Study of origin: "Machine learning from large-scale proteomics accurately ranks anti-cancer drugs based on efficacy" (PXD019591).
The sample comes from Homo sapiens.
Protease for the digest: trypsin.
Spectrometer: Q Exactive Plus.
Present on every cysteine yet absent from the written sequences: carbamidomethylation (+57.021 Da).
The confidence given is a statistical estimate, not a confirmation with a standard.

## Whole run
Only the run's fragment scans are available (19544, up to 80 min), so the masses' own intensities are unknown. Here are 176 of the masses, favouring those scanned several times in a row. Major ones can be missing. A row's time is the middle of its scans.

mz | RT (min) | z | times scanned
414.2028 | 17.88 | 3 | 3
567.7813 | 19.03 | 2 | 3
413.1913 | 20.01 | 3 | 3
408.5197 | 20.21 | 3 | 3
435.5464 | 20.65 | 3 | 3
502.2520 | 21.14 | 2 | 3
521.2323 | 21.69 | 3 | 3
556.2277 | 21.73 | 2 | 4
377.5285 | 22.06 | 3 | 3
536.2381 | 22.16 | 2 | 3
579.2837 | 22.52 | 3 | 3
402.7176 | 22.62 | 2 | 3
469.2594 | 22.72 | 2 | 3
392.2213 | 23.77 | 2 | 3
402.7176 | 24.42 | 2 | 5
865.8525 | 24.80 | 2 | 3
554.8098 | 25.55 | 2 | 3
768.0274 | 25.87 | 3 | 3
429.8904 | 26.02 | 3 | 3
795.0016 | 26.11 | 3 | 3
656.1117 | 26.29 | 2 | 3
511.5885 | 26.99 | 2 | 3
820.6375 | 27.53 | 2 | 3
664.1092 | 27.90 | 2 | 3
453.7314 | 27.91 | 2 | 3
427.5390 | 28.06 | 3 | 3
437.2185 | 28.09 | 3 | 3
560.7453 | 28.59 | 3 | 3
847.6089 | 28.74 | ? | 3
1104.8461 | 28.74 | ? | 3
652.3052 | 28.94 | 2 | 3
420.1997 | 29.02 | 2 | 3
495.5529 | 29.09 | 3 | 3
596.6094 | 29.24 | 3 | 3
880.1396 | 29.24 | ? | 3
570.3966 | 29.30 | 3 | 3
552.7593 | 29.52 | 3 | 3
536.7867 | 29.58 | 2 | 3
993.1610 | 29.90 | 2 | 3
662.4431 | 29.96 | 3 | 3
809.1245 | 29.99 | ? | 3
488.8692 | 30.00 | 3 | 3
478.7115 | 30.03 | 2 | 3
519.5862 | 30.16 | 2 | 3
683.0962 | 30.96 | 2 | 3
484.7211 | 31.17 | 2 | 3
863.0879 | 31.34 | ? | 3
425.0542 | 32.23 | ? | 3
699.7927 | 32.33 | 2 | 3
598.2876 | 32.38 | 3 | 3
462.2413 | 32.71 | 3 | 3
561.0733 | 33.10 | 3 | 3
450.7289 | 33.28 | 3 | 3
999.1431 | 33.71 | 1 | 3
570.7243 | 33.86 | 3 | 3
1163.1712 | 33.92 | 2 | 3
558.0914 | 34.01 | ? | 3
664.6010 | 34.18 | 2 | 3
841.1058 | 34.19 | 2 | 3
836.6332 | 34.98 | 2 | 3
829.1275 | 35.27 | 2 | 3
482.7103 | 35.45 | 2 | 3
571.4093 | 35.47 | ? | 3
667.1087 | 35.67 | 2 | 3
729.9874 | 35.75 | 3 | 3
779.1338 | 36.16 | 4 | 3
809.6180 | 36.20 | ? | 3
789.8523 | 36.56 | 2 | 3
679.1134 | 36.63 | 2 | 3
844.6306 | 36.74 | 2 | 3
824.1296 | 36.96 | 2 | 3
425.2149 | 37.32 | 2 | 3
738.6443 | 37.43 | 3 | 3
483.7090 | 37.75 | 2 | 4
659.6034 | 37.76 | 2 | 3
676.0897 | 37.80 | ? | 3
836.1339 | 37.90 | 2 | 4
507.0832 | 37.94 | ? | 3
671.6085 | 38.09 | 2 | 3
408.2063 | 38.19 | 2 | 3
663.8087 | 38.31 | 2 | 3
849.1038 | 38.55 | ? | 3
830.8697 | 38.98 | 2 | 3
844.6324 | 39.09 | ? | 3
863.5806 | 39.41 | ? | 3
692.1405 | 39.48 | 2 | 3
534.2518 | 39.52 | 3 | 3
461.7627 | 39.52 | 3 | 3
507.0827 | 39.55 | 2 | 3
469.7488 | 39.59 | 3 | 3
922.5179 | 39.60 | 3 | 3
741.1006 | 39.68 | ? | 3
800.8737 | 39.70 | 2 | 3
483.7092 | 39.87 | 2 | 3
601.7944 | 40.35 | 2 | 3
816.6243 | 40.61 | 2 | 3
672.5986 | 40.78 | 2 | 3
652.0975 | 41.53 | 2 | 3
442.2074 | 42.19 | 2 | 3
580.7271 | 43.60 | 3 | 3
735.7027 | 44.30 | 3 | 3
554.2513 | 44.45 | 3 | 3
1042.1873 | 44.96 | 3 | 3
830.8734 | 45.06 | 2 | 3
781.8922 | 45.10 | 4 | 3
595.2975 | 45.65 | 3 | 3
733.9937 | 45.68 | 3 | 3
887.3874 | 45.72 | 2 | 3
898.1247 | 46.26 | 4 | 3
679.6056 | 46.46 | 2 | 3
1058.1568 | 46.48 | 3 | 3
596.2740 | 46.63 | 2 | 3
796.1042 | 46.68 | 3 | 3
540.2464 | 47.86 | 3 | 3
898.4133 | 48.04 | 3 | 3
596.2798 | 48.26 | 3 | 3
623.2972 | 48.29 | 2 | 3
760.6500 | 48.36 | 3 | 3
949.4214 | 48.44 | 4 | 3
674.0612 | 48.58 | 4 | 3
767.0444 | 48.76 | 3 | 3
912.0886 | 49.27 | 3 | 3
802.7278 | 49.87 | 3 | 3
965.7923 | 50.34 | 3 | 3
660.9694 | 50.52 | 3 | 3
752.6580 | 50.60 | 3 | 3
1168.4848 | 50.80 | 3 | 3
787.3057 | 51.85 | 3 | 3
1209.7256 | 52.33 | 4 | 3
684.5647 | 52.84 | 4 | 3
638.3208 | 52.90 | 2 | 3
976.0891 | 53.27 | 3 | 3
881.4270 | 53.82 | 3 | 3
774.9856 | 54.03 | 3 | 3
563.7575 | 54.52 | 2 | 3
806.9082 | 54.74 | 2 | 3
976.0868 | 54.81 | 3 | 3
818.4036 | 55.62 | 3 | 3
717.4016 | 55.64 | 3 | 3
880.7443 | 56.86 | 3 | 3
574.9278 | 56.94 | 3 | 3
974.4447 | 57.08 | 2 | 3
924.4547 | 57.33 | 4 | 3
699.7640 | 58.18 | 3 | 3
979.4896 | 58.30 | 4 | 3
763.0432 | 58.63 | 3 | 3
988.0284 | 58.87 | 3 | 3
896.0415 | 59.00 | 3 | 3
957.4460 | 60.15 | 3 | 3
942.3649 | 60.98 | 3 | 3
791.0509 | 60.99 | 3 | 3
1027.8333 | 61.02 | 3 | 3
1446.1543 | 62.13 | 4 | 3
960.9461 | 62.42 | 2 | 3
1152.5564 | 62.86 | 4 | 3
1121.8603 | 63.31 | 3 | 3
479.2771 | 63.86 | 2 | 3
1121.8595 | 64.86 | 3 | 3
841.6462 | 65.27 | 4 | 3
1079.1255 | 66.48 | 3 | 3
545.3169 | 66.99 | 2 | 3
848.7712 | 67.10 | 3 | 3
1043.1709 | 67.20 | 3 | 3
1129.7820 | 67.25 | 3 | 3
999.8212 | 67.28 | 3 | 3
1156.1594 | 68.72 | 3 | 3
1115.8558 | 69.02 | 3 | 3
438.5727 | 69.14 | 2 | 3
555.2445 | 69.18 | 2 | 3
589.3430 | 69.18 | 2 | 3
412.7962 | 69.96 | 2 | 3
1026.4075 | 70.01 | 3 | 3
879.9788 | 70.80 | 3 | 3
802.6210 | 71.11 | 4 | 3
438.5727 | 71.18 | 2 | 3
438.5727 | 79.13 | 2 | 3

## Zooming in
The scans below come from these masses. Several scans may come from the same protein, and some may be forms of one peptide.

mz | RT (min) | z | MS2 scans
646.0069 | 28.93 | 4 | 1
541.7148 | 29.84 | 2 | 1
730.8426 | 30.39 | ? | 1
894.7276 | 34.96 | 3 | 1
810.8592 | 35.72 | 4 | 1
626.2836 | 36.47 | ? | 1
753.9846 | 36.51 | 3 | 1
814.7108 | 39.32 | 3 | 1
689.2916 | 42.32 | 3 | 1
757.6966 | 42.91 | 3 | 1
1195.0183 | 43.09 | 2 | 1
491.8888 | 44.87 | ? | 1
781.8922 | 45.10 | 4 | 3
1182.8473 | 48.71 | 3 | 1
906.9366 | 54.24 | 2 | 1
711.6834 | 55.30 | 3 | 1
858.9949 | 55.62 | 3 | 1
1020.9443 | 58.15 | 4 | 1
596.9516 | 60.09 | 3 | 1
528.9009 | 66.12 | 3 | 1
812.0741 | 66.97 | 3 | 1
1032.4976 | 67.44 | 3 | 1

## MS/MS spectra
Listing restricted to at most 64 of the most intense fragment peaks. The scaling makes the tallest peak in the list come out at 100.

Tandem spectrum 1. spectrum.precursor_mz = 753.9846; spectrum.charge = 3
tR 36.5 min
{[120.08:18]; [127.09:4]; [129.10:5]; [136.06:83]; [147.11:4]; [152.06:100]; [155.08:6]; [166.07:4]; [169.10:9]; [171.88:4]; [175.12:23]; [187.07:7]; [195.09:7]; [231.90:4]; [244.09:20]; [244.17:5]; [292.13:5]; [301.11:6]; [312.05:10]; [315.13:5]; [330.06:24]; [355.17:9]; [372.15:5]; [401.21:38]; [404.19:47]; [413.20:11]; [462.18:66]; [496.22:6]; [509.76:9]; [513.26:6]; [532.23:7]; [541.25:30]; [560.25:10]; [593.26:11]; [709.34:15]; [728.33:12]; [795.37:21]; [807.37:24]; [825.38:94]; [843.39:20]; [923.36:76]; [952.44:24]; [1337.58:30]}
Explained peaks: y1 +R (175.12); y3 +PE (401.21); y9 (923.36); y9++ (462.18); b2 +GH (195.09); b6 (541.25); b8 +PA (709.34); b8++ (355.17); b16 (1337.58); y8-H3PO4 (728.33); y9-H3PO4 (825.38); y9-H3PO4++ (413.20); a6 (513.26); int(PG-CO) (127.09); int(PG) (155.08); int(PA) (169.10); int(DA) (187.07); int(AGD) (244.09); int(GDAG) (301.11); int(AAGD) (315.13); Imm-F (120.08)
Matches:
- GHAGAFPAAGDAGEGAPGGGSS(ph)PER 75%
- GHAGAFPAAGDAGEGAPGGGS(ph)SPER 15%
From: Proline and serine-rich protein 2 (PROSER2, Q86WR7)

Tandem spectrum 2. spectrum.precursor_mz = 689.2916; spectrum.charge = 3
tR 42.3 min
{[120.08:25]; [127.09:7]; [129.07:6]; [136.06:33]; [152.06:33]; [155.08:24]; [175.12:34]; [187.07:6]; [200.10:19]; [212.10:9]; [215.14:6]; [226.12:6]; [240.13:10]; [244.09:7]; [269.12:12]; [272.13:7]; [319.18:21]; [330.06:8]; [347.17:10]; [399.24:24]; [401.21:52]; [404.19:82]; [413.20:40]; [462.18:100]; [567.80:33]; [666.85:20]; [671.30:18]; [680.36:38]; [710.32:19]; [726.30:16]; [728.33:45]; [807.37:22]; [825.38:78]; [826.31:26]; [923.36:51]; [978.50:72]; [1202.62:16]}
Explained peaks: y1 +R (175.12); y3 +PE (401.21); y8 (826.31); y9 +P (923.36); y9++ (462.18); b2 +AG (129.07); b3 +A (200.10); b4 +F (347.17); y7-H3PO4 (671.30); y8-H3PO4 (728.33); y9-H3PO4 (825.38); y9-H3PO4++ (413.20); a4 (319.18); int(PG-CO) (127.09); int(PG) (155.08); int(DA) (187.07); int(PGG) (212.10); int(GAP) (226.12); int(PAA) (240.13); int(AGD) (244.09); int(PGGG) (269.12); Imm-F (120.08)
Matches:
- AGAFPAAGDAGEGAPGGGSS(ph)PER 75%
- AGAFPAAGDAGEGAPGGGS(ph)SPER 15%
From: Proline and serine-rich protein 2 (PROSER2, Q86WR7)

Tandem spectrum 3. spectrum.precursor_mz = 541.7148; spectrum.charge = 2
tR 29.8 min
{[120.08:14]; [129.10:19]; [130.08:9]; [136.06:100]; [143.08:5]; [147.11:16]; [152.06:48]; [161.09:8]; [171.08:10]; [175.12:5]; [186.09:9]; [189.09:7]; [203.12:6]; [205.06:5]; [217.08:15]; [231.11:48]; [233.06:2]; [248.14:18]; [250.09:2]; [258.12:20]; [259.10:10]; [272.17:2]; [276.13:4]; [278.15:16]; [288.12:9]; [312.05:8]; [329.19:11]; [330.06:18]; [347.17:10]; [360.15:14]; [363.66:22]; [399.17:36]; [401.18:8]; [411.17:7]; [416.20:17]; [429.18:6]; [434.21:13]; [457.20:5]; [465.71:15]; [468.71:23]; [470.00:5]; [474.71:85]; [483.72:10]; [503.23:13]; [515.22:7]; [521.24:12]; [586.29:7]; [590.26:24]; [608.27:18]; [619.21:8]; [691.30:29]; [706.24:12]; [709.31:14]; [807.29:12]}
Explained peaks: y1 +K (147.11); y2 +M (278.15); y5 +SSS(ph) (619.21); y6 +S (706.24); y7 +T (807.29); b2 +QF (276.13); y1-H2O (129.10); y1-NH3 (130.08); y3-H3PO4 (347.17); y4-H3PO4 (434.21); y5-H3PO4 (521.24); y6-H3PO4 (608.27); y7-H3PO4 (709.31); b2-H2O (258.12); b2-NH3 (259.10); b3-NH3 (360.15); a2 (248.14); Imm-F (120.08)
Matches:
- QFTSSSS(ph)MK 85%
- QFTSSS(ph)SMK 10%
From: Keratin, type I cytoskeletal 14 (KRT14, P02533) (or a close relative), a common contaminant

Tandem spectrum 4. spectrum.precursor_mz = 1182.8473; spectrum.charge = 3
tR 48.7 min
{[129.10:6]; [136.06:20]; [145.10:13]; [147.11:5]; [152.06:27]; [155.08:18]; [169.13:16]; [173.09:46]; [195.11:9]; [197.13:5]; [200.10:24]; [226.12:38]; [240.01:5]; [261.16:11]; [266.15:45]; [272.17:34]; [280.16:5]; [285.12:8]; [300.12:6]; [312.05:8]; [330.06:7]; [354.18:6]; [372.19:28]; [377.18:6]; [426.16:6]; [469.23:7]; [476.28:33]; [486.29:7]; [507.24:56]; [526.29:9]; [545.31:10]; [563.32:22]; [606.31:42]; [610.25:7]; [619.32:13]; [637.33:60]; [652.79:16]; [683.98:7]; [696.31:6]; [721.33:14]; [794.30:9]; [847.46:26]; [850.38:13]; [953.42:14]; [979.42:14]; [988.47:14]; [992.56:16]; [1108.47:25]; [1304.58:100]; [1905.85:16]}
Explained peaks: y1 +K (147.11); y5 (507.24); y6 +V (606.31); y7 +D (721.33); y8 +E (850.38); y9 +E (979.42); y10 +E (1108.47); y12 +PV (1304.58); y12++ (652.79); y13++ +S (696.31); y19++ (953.42); b2 +AT (173.09); b4 +AQ (372.19); b5 +P (469.23); b7 +PA (637.33); b9 +PL (847.46); y1-H2O (129.10); b2-H2O (155.08); b3-H2O (226.12); b4-H2O (354.18); b7-H2O (619.32); a2 (145.10); int(PP) (195.11); int(PV) (197.13); int(AQ) (200.10); int(PPA) (266.15); int(SPD) (300.12); int(PPAPL) (476.28); int(PPAPLS) (563.32)
Matches:
- ATAQPPAPLSPDSGS(ph)PSPDSGSASPVEEEDVGSSEK 35%
- ATAQPPAPLSPDSGSPS(ph)PDSGSASPVEEEDVGSSEK 25%
- ATAQPPAPLS(ph)PDSGSPSPDSGSASPVEEEDVGSSEK 20%
- ATAQPPAPLSPDS(ph)GSPSPDSGSASPVEEEDVGSSEK 5%
From: Tripartite motif-containing protein 16 (TRIM16, O95361)

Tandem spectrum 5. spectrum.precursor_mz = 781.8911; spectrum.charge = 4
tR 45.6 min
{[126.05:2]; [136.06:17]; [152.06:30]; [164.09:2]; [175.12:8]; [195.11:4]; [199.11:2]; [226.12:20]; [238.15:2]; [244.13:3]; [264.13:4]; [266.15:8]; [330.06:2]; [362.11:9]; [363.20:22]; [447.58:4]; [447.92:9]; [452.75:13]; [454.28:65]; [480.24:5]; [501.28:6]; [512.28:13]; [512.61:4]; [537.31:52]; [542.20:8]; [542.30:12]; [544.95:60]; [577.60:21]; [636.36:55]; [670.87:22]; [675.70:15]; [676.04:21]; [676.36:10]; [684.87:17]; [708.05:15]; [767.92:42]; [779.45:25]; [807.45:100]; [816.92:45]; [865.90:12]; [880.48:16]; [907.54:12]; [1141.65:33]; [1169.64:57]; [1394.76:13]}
Explained peaks: y1 +R (175.12); y8 (907.54); y8++ (454.28); y15++ (865.90); y15+++ (577.60); b3 +AAT (244.13); b6 +AAR (542.30); b9 +PPA (807.45); b10++ +P (452.75); b11++ +P (501.28); b13 +PA (1169.64); b15 +PQ (1394.76); y10-H3PO4++ (537.31); y12-H3PO4++ (636.36); y15-H3PO4++ (816.92); b3-H2O (226.12); a9 (779.45); int(PP) (195.11); int(PT) (199.11); int(PPA) (266.15); int(PPS(ph)) (362.11); int(PPAP) (363.20)
Matches:
- AATAARPPAPPPAPQPPS(ph)PTPS(ph)PPRPTLAR 85%
From: Isoform 3 of Proline-rich AKT1 substrate 1 (AKT1S1, Q96B36-3) (or a close relative)

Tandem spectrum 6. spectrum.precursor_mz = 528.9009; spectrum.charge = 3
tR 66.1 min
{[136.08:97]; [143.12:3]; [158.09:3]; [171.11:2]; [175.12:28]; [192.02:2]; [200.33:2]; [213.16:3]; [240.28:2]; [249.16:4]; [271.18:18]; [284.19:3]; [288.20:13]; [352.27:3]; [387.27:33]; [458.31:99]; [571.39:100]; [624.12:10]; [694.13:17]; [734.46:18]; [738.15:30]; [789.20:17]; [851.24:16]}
Explained peaks: no assignments
Matches: unassigned

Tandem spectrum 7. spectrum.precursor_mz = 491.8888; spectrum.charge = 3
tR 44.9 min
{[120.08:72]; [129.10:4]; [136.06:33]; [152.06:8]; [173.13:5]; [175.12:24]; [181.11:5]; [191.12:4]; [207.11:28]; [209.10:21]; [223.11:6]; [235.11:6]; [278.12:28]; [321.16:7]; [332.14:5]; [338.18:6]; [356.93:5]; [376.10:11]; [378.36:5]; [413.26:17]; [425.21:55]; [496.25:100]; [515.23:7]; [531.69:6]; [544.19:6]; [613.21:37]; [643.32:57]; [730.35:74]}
Explained peaks: y1 +R (175.12); y2 +Y (338.18); y3 +S (425.21); y4 +A (496.25); y5 +F (643.32); y6 +S (730.35); b2 +AH (209.10); b3 +S(ph) (376.10); b5 +PA (544.19); y2-NH3 (321.16); b3-H3PO4 (278.12); b6-H2O (613.21); a2 (181.11); int(SF-CO) (207.11); int(SF) (235.11); Imm-F (120.08)
Matches:
- AHS(ph)PASLSFASYR 99%
From: Protein mono-ADP-ribosyltransferase PARP4 (PARP4, Q9UKK3)

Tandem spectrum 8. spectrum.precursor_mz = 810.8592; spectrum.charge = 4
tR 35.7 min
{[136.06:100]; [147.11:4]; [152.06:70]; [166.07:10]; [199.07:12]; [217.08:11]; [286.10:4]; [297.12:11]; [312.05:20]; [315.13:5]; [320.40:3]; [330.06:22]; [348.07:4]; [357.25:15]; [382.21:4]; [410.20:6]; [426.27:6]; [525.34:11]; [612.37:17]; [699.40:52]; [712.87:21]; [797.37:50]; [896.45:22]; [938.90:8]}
Explained peaks: y1 +K (147.11); y3 +PL (357.25); y7 (797.37); y8 +V (896.45); b3 +EAN (315.13); y4-H3PO4 (426.27); y5-H3PO4 (525.34); y6-H3PO4 (612.37); y7-H3PO4 (699.40); b3-H2O (297.12); b4-H2O (410.20); int(SE-H2O) (199.07); int(SE) (217.08)
Matches:
- EANLQQNEEKNHSDSSTSESEVSSVS(ph)PLK 90%
From: Serine/threonine-protein phosphatase 4 regulatory subunit 2 (PPP4R2, Q9NY27)

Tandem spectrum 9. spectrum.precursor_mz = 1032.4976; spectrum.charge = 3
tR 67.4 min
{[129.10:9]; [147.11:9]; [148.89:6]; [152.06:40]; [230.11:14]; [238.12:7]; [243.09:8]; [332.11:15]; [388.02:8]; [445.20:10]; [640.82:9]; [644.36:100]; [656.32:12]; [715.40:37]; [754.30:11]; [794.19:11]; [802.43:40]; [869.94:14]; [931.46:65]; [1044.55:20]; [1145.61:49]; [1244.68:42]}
Explained peaks: y1 +K (147.11); y6 (644.36); y7 +A (715.40); y8 +S (802.43); y9 +E (931.46); y10 +L (1044.55); y11 +T (1145.61); y12 +V (1244.68); b3 +DSE (332.11); b4 +L (445.20); b6 +KT(ph) (754.30); y1-H2O (129.10); b6-H3PO4 (656.32)
Matches:
- DSELKT(ph)PPS(ph)VGPPSVTVVTLESAPSALEK 50%
- DSELKT(ph)PPSVGPPS(ph)VTVVTLESAPSALEK 25%
- DSELKT(ph)PPSVGPPSVT(ph)VVTLESAPSALEK 10%
From: Msx2-interacting protein (SPEN, Q96T58)

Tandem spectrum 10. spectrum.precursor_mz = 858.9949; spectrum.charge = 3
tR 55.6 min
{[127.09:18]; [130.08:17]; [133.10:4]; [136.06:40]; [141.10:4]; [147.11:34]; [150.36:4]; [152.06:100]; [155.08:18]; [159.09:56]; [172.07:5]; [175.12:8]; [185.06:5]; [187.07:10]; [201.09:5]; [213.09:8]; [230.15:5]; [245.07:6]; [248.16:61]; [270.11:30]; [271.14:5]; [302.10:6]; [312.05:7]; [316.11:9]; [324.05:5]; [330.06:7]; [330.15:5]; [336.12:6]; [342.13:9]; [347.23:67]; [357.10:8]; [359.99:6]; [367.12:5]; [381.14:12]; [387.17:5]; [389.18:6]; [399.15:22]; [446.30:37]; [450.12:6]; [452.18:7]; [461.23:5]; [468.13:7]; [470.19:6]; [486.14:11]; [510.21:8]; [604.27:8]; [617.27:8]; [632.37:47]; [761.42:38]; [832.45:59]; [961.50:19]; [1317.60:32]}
Explained peaks: y1 +K (147.11); y2 +T (248.16); y3 +V (347.23); y4 +V (446.30); y5 +W (632.37); y6 +E (761.42); y7 +A (832.45); y8 +E (961.50); b2 +GP (155.08); b3 +D (270.11); b4 +E (399.15); b5 +A (470.19); y2-H2O (230.15); y12-H3PO4 (1317.60); b4-H2O (381.14); b5-H2O (452.18); a2 (127.09); int(GE) (187.07); int(EA) (201.09); int(PD) (213.09); int(DE) (245.07); int(EDG) (302.10); int(DEA) (316.11); int(PDE) (342.13); int(AEW) (387.17); Imm-W (159.09)
Matches:
- GPDEAMEDGEEGS(ph)DDEAEWVVTK 99%
From: EH domain-containing protein 2 (EHD2, Q9NZN4)

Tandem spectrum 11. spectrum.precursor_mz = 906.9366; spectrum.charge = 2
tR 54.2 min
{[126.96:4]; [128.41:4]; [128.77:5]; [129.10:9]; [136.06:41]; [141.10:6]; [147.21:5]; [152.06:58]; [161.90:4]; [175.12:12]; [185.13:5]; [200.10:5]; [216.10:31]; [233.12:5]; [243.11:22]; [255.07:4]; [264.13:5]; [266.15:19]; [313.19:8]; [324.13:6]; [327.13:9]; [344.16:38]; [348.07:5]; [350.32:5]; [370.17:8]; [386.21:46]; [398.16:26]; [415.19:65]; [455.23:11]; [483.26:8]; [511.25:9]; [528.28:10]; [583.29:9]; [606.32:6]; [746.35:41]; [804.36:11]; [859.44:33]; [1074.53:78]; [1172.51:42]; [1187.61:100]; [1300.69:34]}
Explained peaks: y1 +R (175.12); y3 +PN (386.21); y9 (1172.51); b2 +TN (216.10); b3 +Q (344.16); b4 +A (415.19); b5 +I (528.28); y4-H3PO4 (455.23); y5-H3PO4 (583.29); y6-H3PO4 (746.35); y7-H3PO4 (859.44); y9-H3PO4 (1074.53); y10-H3PO4 (1187.61); y11-H3PO4 (1300.69); b3-NH3 (327.13); b4-NH3 (398.16); b5-NH3 (511.25); int(AI) (185.13); int(QA) (200.10); int(NQ) (243.11); int(QAI) (313.19)
Matches:
- TNQAILSQLYQS(ph)PNR 99%
From: ELAV-like protein 2 (ELAVL2, Q12926)

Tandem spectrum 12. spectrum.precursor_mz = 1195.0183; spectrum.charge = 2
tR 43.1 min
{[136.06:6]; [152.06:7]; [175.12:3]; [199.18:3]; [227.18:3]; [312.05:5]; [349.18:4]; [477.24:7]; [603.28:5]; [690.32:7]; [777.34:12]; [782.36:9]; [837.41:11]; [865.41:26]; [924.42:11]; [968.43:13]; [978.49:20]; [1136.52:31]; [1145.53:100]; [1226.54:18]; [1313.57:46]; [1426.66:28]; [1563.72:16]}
Explained peaks: y1 +R (175.12); y3 +SS (349.18); y4 +Q (477.24); b2 +LL (227.18); b8 (865.41); b9 +L (978.49); y6-H3PO4 (603.28); y7-H3PO4 (690.32); y8-H3PO4 (777.34); y9-H3PO4 (924.42); y12-H3PO4 (1226.54); y13-H3PO4 (1313.57); y14-H3PO4 (1426.66); y15-H3PO4 (1563.72); y15-H3PO4++ (782.36); y19-H3PO4++ (968.43); a2 (199.18); a8 (837.41)
Matches:
- LLEGEDAHLSSSQFSSGS(ph)QSSR 70%
- LLEGEDAHLSSSQFSS(ph)GSQSSR 15%
From: Keratin, type I cytoskeletal 14 (KRT14, P02533) (or a close relative), a common contaminant

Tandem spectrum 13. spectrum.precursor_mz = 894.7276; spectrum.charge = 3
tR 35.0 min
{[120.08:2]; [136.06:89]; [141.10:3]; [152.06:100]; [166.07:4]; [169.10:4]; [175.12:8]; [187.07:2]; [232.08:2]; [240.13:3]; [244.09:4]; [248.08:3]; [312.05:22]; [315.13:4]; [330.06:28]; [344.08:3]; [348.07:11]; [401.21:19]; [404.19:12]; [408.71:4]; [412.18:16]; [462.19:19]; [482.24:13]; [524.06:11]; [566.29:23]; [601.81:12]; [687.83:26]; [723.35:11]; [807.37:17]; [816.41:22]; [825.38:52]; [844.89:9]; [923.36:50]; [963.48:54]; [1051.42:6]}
Explained peaks: y1 +R (175.12); y3 +PE (401.21); y9 (923.36); y9++ (462.19); y11 +GA (1051.42); b9 (816.41); b9++ (408.71); b10 +F (963.48); b10++ (482.24); b12++ +PA (566.29); b13++ +A (601.81); b15++ +GD (687.83); b16++ +A (723.35); b19++ +GEG (844.89); y9-H3PO4 (825.38); b18-H2O++ (807.37); int(PA-CO) (141.10); int(PA) (169.10); int(DA) (187.07); int(PAA) (240.13); int(AGD) (244.09); int(AAGD) (315.13); int(PAAGD) (412.18); Imm-F (120.08)
Matches:
- ATIHGHAGAFPAAGDAGEGAPGGGSS(ph)PER 75%
- ATIHGHAGAFPAAGDAGEGAPGGGS(ph)SPER 10%
From: Proline and serine-rich protein 2 (PROSER2, Q86WR7)

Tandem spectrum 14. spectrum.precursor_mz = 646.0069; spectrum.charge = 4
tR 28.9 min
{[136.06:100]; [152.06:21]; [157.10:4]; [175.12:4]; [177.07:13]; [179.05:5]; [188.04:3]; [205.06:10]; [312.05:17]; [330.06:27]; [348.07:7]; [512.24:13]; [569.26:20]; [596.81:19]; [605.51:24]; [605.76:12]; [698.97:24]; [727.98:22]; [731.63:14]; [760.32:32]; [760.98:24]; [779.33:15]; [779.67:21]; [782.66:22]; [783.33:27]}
Explained peaks: y1 +R (175.12); y4 +SSY (512.24); y5 +G (569.26); y19+++ (731.63); b2 +M(ox)G (205.06); a2 (177.07)
Matches:
- M(ox)GPSGGEGMEPERRDS(ph)QDGSSYR 25%
- M(ox)GPS(ph)GGEGMEPERRDSQDGSSYR 25%
From: LIM and SH3 domain protein 1 (LASP1, Q14847), if the peptide is right

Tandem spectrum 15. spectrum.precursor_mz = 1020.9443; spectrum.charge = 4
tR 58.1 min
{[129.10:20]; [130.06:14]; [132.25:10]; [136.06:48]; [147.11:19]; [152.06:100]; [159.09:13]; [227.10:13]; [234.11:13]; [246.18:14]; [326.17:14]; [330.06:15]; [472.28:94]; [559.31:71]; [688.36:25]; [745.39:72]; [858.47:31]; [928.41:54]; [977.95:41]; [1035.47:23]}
Explained peaks: y1 +K (147.11); y2 +V (246.18); y4 +PE (472.28); y5 +S (559.31); y6 +W (745.39); y7 +L (858.47); b6 (688.36); b16++ (928.41); b17++ +V (977.95); y1-H2O (129.10); int(PE) (227.10); int(PEV) (326.17); Imm-W (159.09)
Matches:
- RTETSLPETEVDHNMDVNT(ph)EEDDDGELALWSPEVK 80%
- RTETSLPET(ph)EVDHNMDVNTEEDDDGELALWSPEVK 5%
From: InaD-like protein (PATJ, Q8NI35)

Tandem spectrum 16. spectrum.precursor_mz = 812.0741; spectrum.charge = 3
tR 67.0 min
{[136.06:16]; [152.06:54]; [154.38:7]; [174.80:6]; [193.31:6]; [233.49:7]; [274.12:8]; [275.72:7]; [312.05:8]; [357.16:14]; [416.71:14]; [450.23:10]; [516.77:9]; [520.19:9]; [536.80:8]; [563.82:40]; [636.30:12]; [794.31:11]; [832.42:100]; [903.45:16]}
Explained peaks: no assignments
Matches: no confident match

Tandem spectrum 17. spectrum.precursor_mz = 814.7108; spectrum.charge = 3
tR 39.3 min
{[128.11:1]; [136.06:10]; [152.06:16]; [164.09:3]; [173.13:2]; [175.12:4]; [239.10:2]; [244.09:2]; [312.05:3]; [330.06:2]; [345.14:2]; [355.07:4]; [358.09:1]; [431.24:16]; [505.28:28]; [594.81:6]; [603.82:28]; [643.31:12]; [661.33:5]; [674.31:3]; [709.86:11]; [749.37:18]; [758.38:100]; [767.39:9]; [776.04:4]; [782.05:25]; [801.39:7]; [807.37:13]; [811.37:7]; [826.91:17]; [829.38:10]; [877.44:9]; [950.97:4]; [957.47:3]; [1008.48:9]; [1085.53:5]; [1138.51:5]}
Explained peaks: y1 +R (175.12); y4 +AAN (431.24); y6 +PD (643.31); y9++ +PLR (505.28); y14++ (807.37); b7 (829.38); b10 +PPD (1138.51); y11-H3PO4++ (603.82); y12-H3PO4++ (661.33); y13-H3PO4++ (709.86); y14-H3PO4++ (758.38); y15-H3PO4++ (826.91); y16-H3PO4++ (877.44); y17-H3PO4++ (950.97); y18-H3PO4++ (1008.48); b6-H2O (674.31); b7-H2O (811.37); a2 (173.13); a7 (801.39); precursor-H3PO4+++ (782.05); int(QD) (244.09); int(TQD) (345.14)
Matches:
- VTQDFTHPPDQS(ph)PLRPDAANR 99%
From: TBC1 domain family member 2A (TBC1D2, Q9BYX2)

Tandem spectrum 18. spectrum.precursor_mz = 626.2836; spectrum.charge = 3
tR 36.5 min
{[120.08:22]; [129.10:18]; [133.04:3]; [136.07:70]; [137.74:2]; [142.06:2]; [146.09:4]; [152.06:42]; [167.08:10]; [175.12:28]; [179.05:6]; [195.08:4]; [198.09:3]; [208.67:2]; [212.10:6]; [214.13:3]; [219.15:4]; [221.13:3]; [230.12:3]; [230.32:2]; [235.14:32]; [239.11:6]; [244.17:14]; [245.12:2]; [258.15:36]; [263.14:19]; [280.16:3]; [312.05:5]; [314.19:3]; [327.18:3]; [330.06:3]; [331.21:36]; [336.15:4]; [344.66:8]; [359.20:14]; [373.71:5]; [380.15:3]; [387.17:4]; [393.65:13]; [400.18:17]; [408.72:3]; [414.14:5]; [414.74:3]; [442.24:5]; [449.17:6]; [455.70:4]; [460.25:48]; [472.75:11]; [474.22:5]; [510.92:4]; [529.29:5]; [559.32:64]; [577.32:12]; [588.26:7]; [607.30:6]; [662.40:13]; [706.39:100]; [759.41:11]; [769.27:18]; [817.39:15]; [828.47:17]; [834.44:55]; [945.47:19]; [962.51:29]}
Explained peaks: y1 +R (175.12); y3 +GV (331.21); y4 +E (460.25); y5 +V (559.32); y5++ (280.16); y6 +F (706.39); y7 +Q (834.44); y8 +Q (962.51); b2 +RT (258.15); y4-H2O (442.24); y7-H2O++ (408.72); y8-H2O++ (472.75); b3-H3PO4 (327.18); b4-H3PO4 (474.22); b6-H3PO4 (588.26); b7-H2O (769.27); b8-H2O++ (449.17); int(TQ-H2O) (212.10); int(TQ) (230.12); Imm-F (120.08)
Matches:
- RTS(ph)M(ox)GGTQQQFVEGVR 65%
- RT(ph)SM(ox)GGTQQQFVEGVR 30%
From: Catenin beta-1 (CTNNB1, P35222)

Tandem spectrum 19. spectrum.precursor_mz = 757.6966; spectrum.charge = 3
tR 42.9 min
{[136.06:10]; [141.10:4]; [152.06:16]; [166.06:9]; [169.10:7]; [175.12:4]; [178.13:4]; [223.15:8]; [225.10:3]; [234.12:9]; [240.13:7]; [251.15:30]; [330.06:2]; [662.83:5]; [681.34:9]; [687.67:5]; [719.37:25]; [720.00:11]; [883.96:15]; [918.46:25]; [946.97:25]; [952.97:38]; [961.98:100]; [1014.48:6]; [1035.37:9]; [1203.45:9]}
Explained peaks: y1 +R (175.12); y8 (1014.48); y11++ +GPR (662.83); y12++ +L (719.37); y15++ +SLE (883.96); y18+++ +HSS(ph) (720.00); b2 +LH (251.15); y16-H3PO4++ (918.46); y17-H3PO4++ (961.98); a2 (223.15); int(HS) (225.10)
Matches:
- LHSS(ph)SLELGPRPLEQENER 80%
From: Cerebellar degeneration-related protein 2-like (CDR2L, Q86X02), if the peptide is right

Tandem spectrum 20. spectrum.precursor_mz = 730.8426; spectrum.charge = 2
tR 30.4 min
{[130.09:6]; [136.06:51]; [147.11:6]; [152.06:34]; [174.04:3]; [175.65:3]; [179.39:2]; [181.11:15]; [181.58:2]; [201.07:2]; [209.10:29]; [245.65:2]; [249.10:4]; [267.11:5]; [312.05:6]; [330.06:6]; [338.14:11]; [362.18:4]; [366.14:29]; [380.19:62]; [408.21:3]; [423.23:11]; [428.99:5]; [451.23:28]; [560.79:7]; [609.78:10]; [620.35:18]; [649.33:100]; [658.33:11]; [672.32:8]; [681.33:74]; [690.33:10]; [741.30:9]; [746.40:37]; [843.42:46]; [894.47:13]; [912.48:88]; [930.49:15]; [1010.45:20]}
Explained peaks: y1 +K (147.11); y8 (746.40); y10 +PS(ph) (1010.45); y12++ +HA (609.78); b3 +IEH (380.19); b4 +A (451.23); y1-NH3 (130.09); y9-H3PO4++ (408.21); y10-H3PO4 (912.48); y12-H3PO4++ (560.79); b3-H2O (362.18); a4 (423.23); int(EHA) (338.14)
Matches:
- IEHAPS(ph)PSSGGTLK 90%
From: Cyclin-dependent kinase 13 (CDK13, Q14004)

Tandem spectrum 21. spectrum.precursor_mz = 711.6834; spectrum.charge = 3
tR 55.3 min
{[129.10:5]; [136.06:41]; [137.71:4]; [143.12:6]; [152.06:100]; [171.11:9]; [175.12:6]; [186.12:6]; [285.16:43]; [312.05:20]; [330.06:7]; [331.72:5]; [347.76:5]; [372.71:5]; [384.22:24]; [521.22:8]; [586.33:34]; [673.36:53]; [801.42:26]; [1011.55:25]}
Explained peaks: y1 +R (175.12); y5 (586.33); y6 +S (673.36); y7 +Q (801.42); y9 +PL (1011.55); b2 +GL (171.11); b3 +N (285.16); b4 +V (384.22); a2 (143.12)
Matches:
- GLNVIGASDQS(ph)PLQSPSNLR 75%
- GLNVIGAS(ph)DQSPLQSPSNLR 15%
From: Pleckstrin homology domain-containing family A member 5 (PLEKHA5, Q9HAU0)

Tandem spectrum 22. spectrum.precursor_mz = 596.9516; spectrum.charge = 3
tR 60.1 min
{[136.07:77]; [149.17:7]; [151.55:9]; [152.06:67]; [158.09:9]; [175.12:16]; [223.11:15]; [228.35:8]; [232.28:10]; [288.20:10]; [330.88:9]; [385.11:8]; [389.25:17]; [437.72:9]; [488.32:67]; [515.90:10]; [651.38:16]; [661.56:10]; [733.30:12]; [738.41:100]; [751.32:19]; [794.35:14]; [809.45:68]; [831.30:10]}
Explained peaks: y1 +R (175.12); y2 +L (288.20); y3 +T (389.25); y4 +V (488.32); y5 +Y (651.38); y6 +S (738.41); y7 +A (809.45); y1-NH3 (158.09)
Matches:
- S(ph)PTPESSTIASYVTLR 50%
- SPT(ph)PESSTIASYVTLR 20%
- SPTPESS(ph)TIASYVTLR 10%
- SPTPES(ph)STIASYVTLR 5%
From: Pleckstrin homology domain-containing family A member 5 (PLEKHA5, Q9HAU0)

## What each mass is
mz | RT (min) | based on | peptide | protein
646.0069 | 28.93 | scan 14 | M(ox)GPSGGEGMEPERRDS(ph)QDGSSYR (only a guess) | LASP1, if the peptide is right
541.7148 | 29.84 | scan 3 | QFTSSSS(ph)MK (site uncertain) | KRT14 (or a close relative), a contaminant
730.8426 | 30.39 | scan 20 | IEHAPS(ph)PSSGGTLK | CDK13
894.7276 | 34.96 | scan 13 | ATIHGHAGAFPAAGDAGEGAPGGGSS(ph)PER (site uncertain) | PROSER2
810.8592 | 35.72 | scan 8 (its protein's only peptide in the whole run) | EANLQQNEEKNHSDSSTSESEVSSVS(ph)PLK | PPP4R2 (rests on one peptide)
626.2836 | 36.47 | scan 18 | RTS(ph)M(ox)GGTQQQFVEGVR (site uncertain) | CTNNB1
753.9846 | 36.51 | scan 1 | GHAGAFPAAGDAGEGAPGGGSS(ph)PER (site uncertain) | PROSER2
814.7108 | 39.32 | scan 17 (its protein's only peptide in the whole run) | VTQDFTHPPDQS(ph)PLRPDAANR | TBC1D2 (rests on one peptide)
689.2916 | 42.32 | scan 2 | AGAFPAAGDAGEGAPGGGSS(ph)PER (site uncertain) | PROSER2
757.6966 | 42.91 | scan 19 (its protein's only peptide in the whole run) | LHSS(ph)SLELGPRPLEQENER (uncertain) | CDR2L, if the peptide is right (rests on one peptide)
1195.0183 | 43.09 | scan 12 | LLEGEDAHLSSSQFSSGS(ph)QSSR (site uncertain) | KRT14 (or a close relative), a contaminant
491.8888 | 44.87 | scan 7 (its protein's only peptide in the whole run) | AHS(ph)PASLSFASYR | PARP4 (rests on one peptide)
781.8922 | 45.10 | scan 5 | AATAARPPAPPPAPQPPS(ph)PTPS(ph)PPRPTLAR | AKT1S1 (or a close relative)
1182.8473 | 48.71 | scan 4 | ATAQPPAPLSPDSGS(ph)PSPDSGSASPVEEEDVGSSEK (site uncertain) | TRIM16
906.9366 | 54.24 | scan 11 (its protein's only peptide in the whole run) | TNQAILSQLYQS(ph)PNR | ELAVL2 (rests on one peptide)
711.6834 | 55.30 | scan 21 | GLNVIGASDQS(ph)PLQSPSNLR (site uncertain) | PLEKHA5
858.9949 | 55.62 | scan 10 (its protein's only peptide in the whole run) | GPDEAMEDGEEGS(ph)DDEAEWVVTK | EHD2 (rests on one peptide)
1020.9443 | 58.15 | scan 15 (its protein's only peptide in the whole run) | RTETSLPETEVDHNMDVNT(ph)EEDDDGELALWSPEVK (site uncertain) | PATJ (rests on one peptide)
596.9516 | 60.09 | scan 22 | S(ph)PTPESSTIASYVTLR (site uncertain) | PLEKHA5
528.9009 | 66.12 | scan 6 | unknown | -
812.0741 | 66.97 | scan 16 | unknown | -
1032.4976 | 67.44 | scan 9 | DSELKT(ph)PPS(ph)VGPPSVTVVTLESAPSALEK (site uncertain) | SPEN

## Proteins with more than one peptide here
- Scans 1, 2 and 13: 3 peptides of Proline and serine-rich protein 2 (PROSER2, Q86WR7). These scans cover residues 287-315 of its 435 residues.
- Scans 3 and 12: 2 peptides of Keratin, type I cytoskeletal 14 (KRT14, P02533), a common contaminant. These scans cover residues 7-15 and 418-439 of its 472 residues. 1 of the peptides could also come from a close relative.
- Scans 21 and 22: 2 peptides of Pleckstrin homology domain-containing family A member 5 (PLEKHA5, Q9HAU0). These scans cover residues 855-870 and 923-942 of its 1116 residues.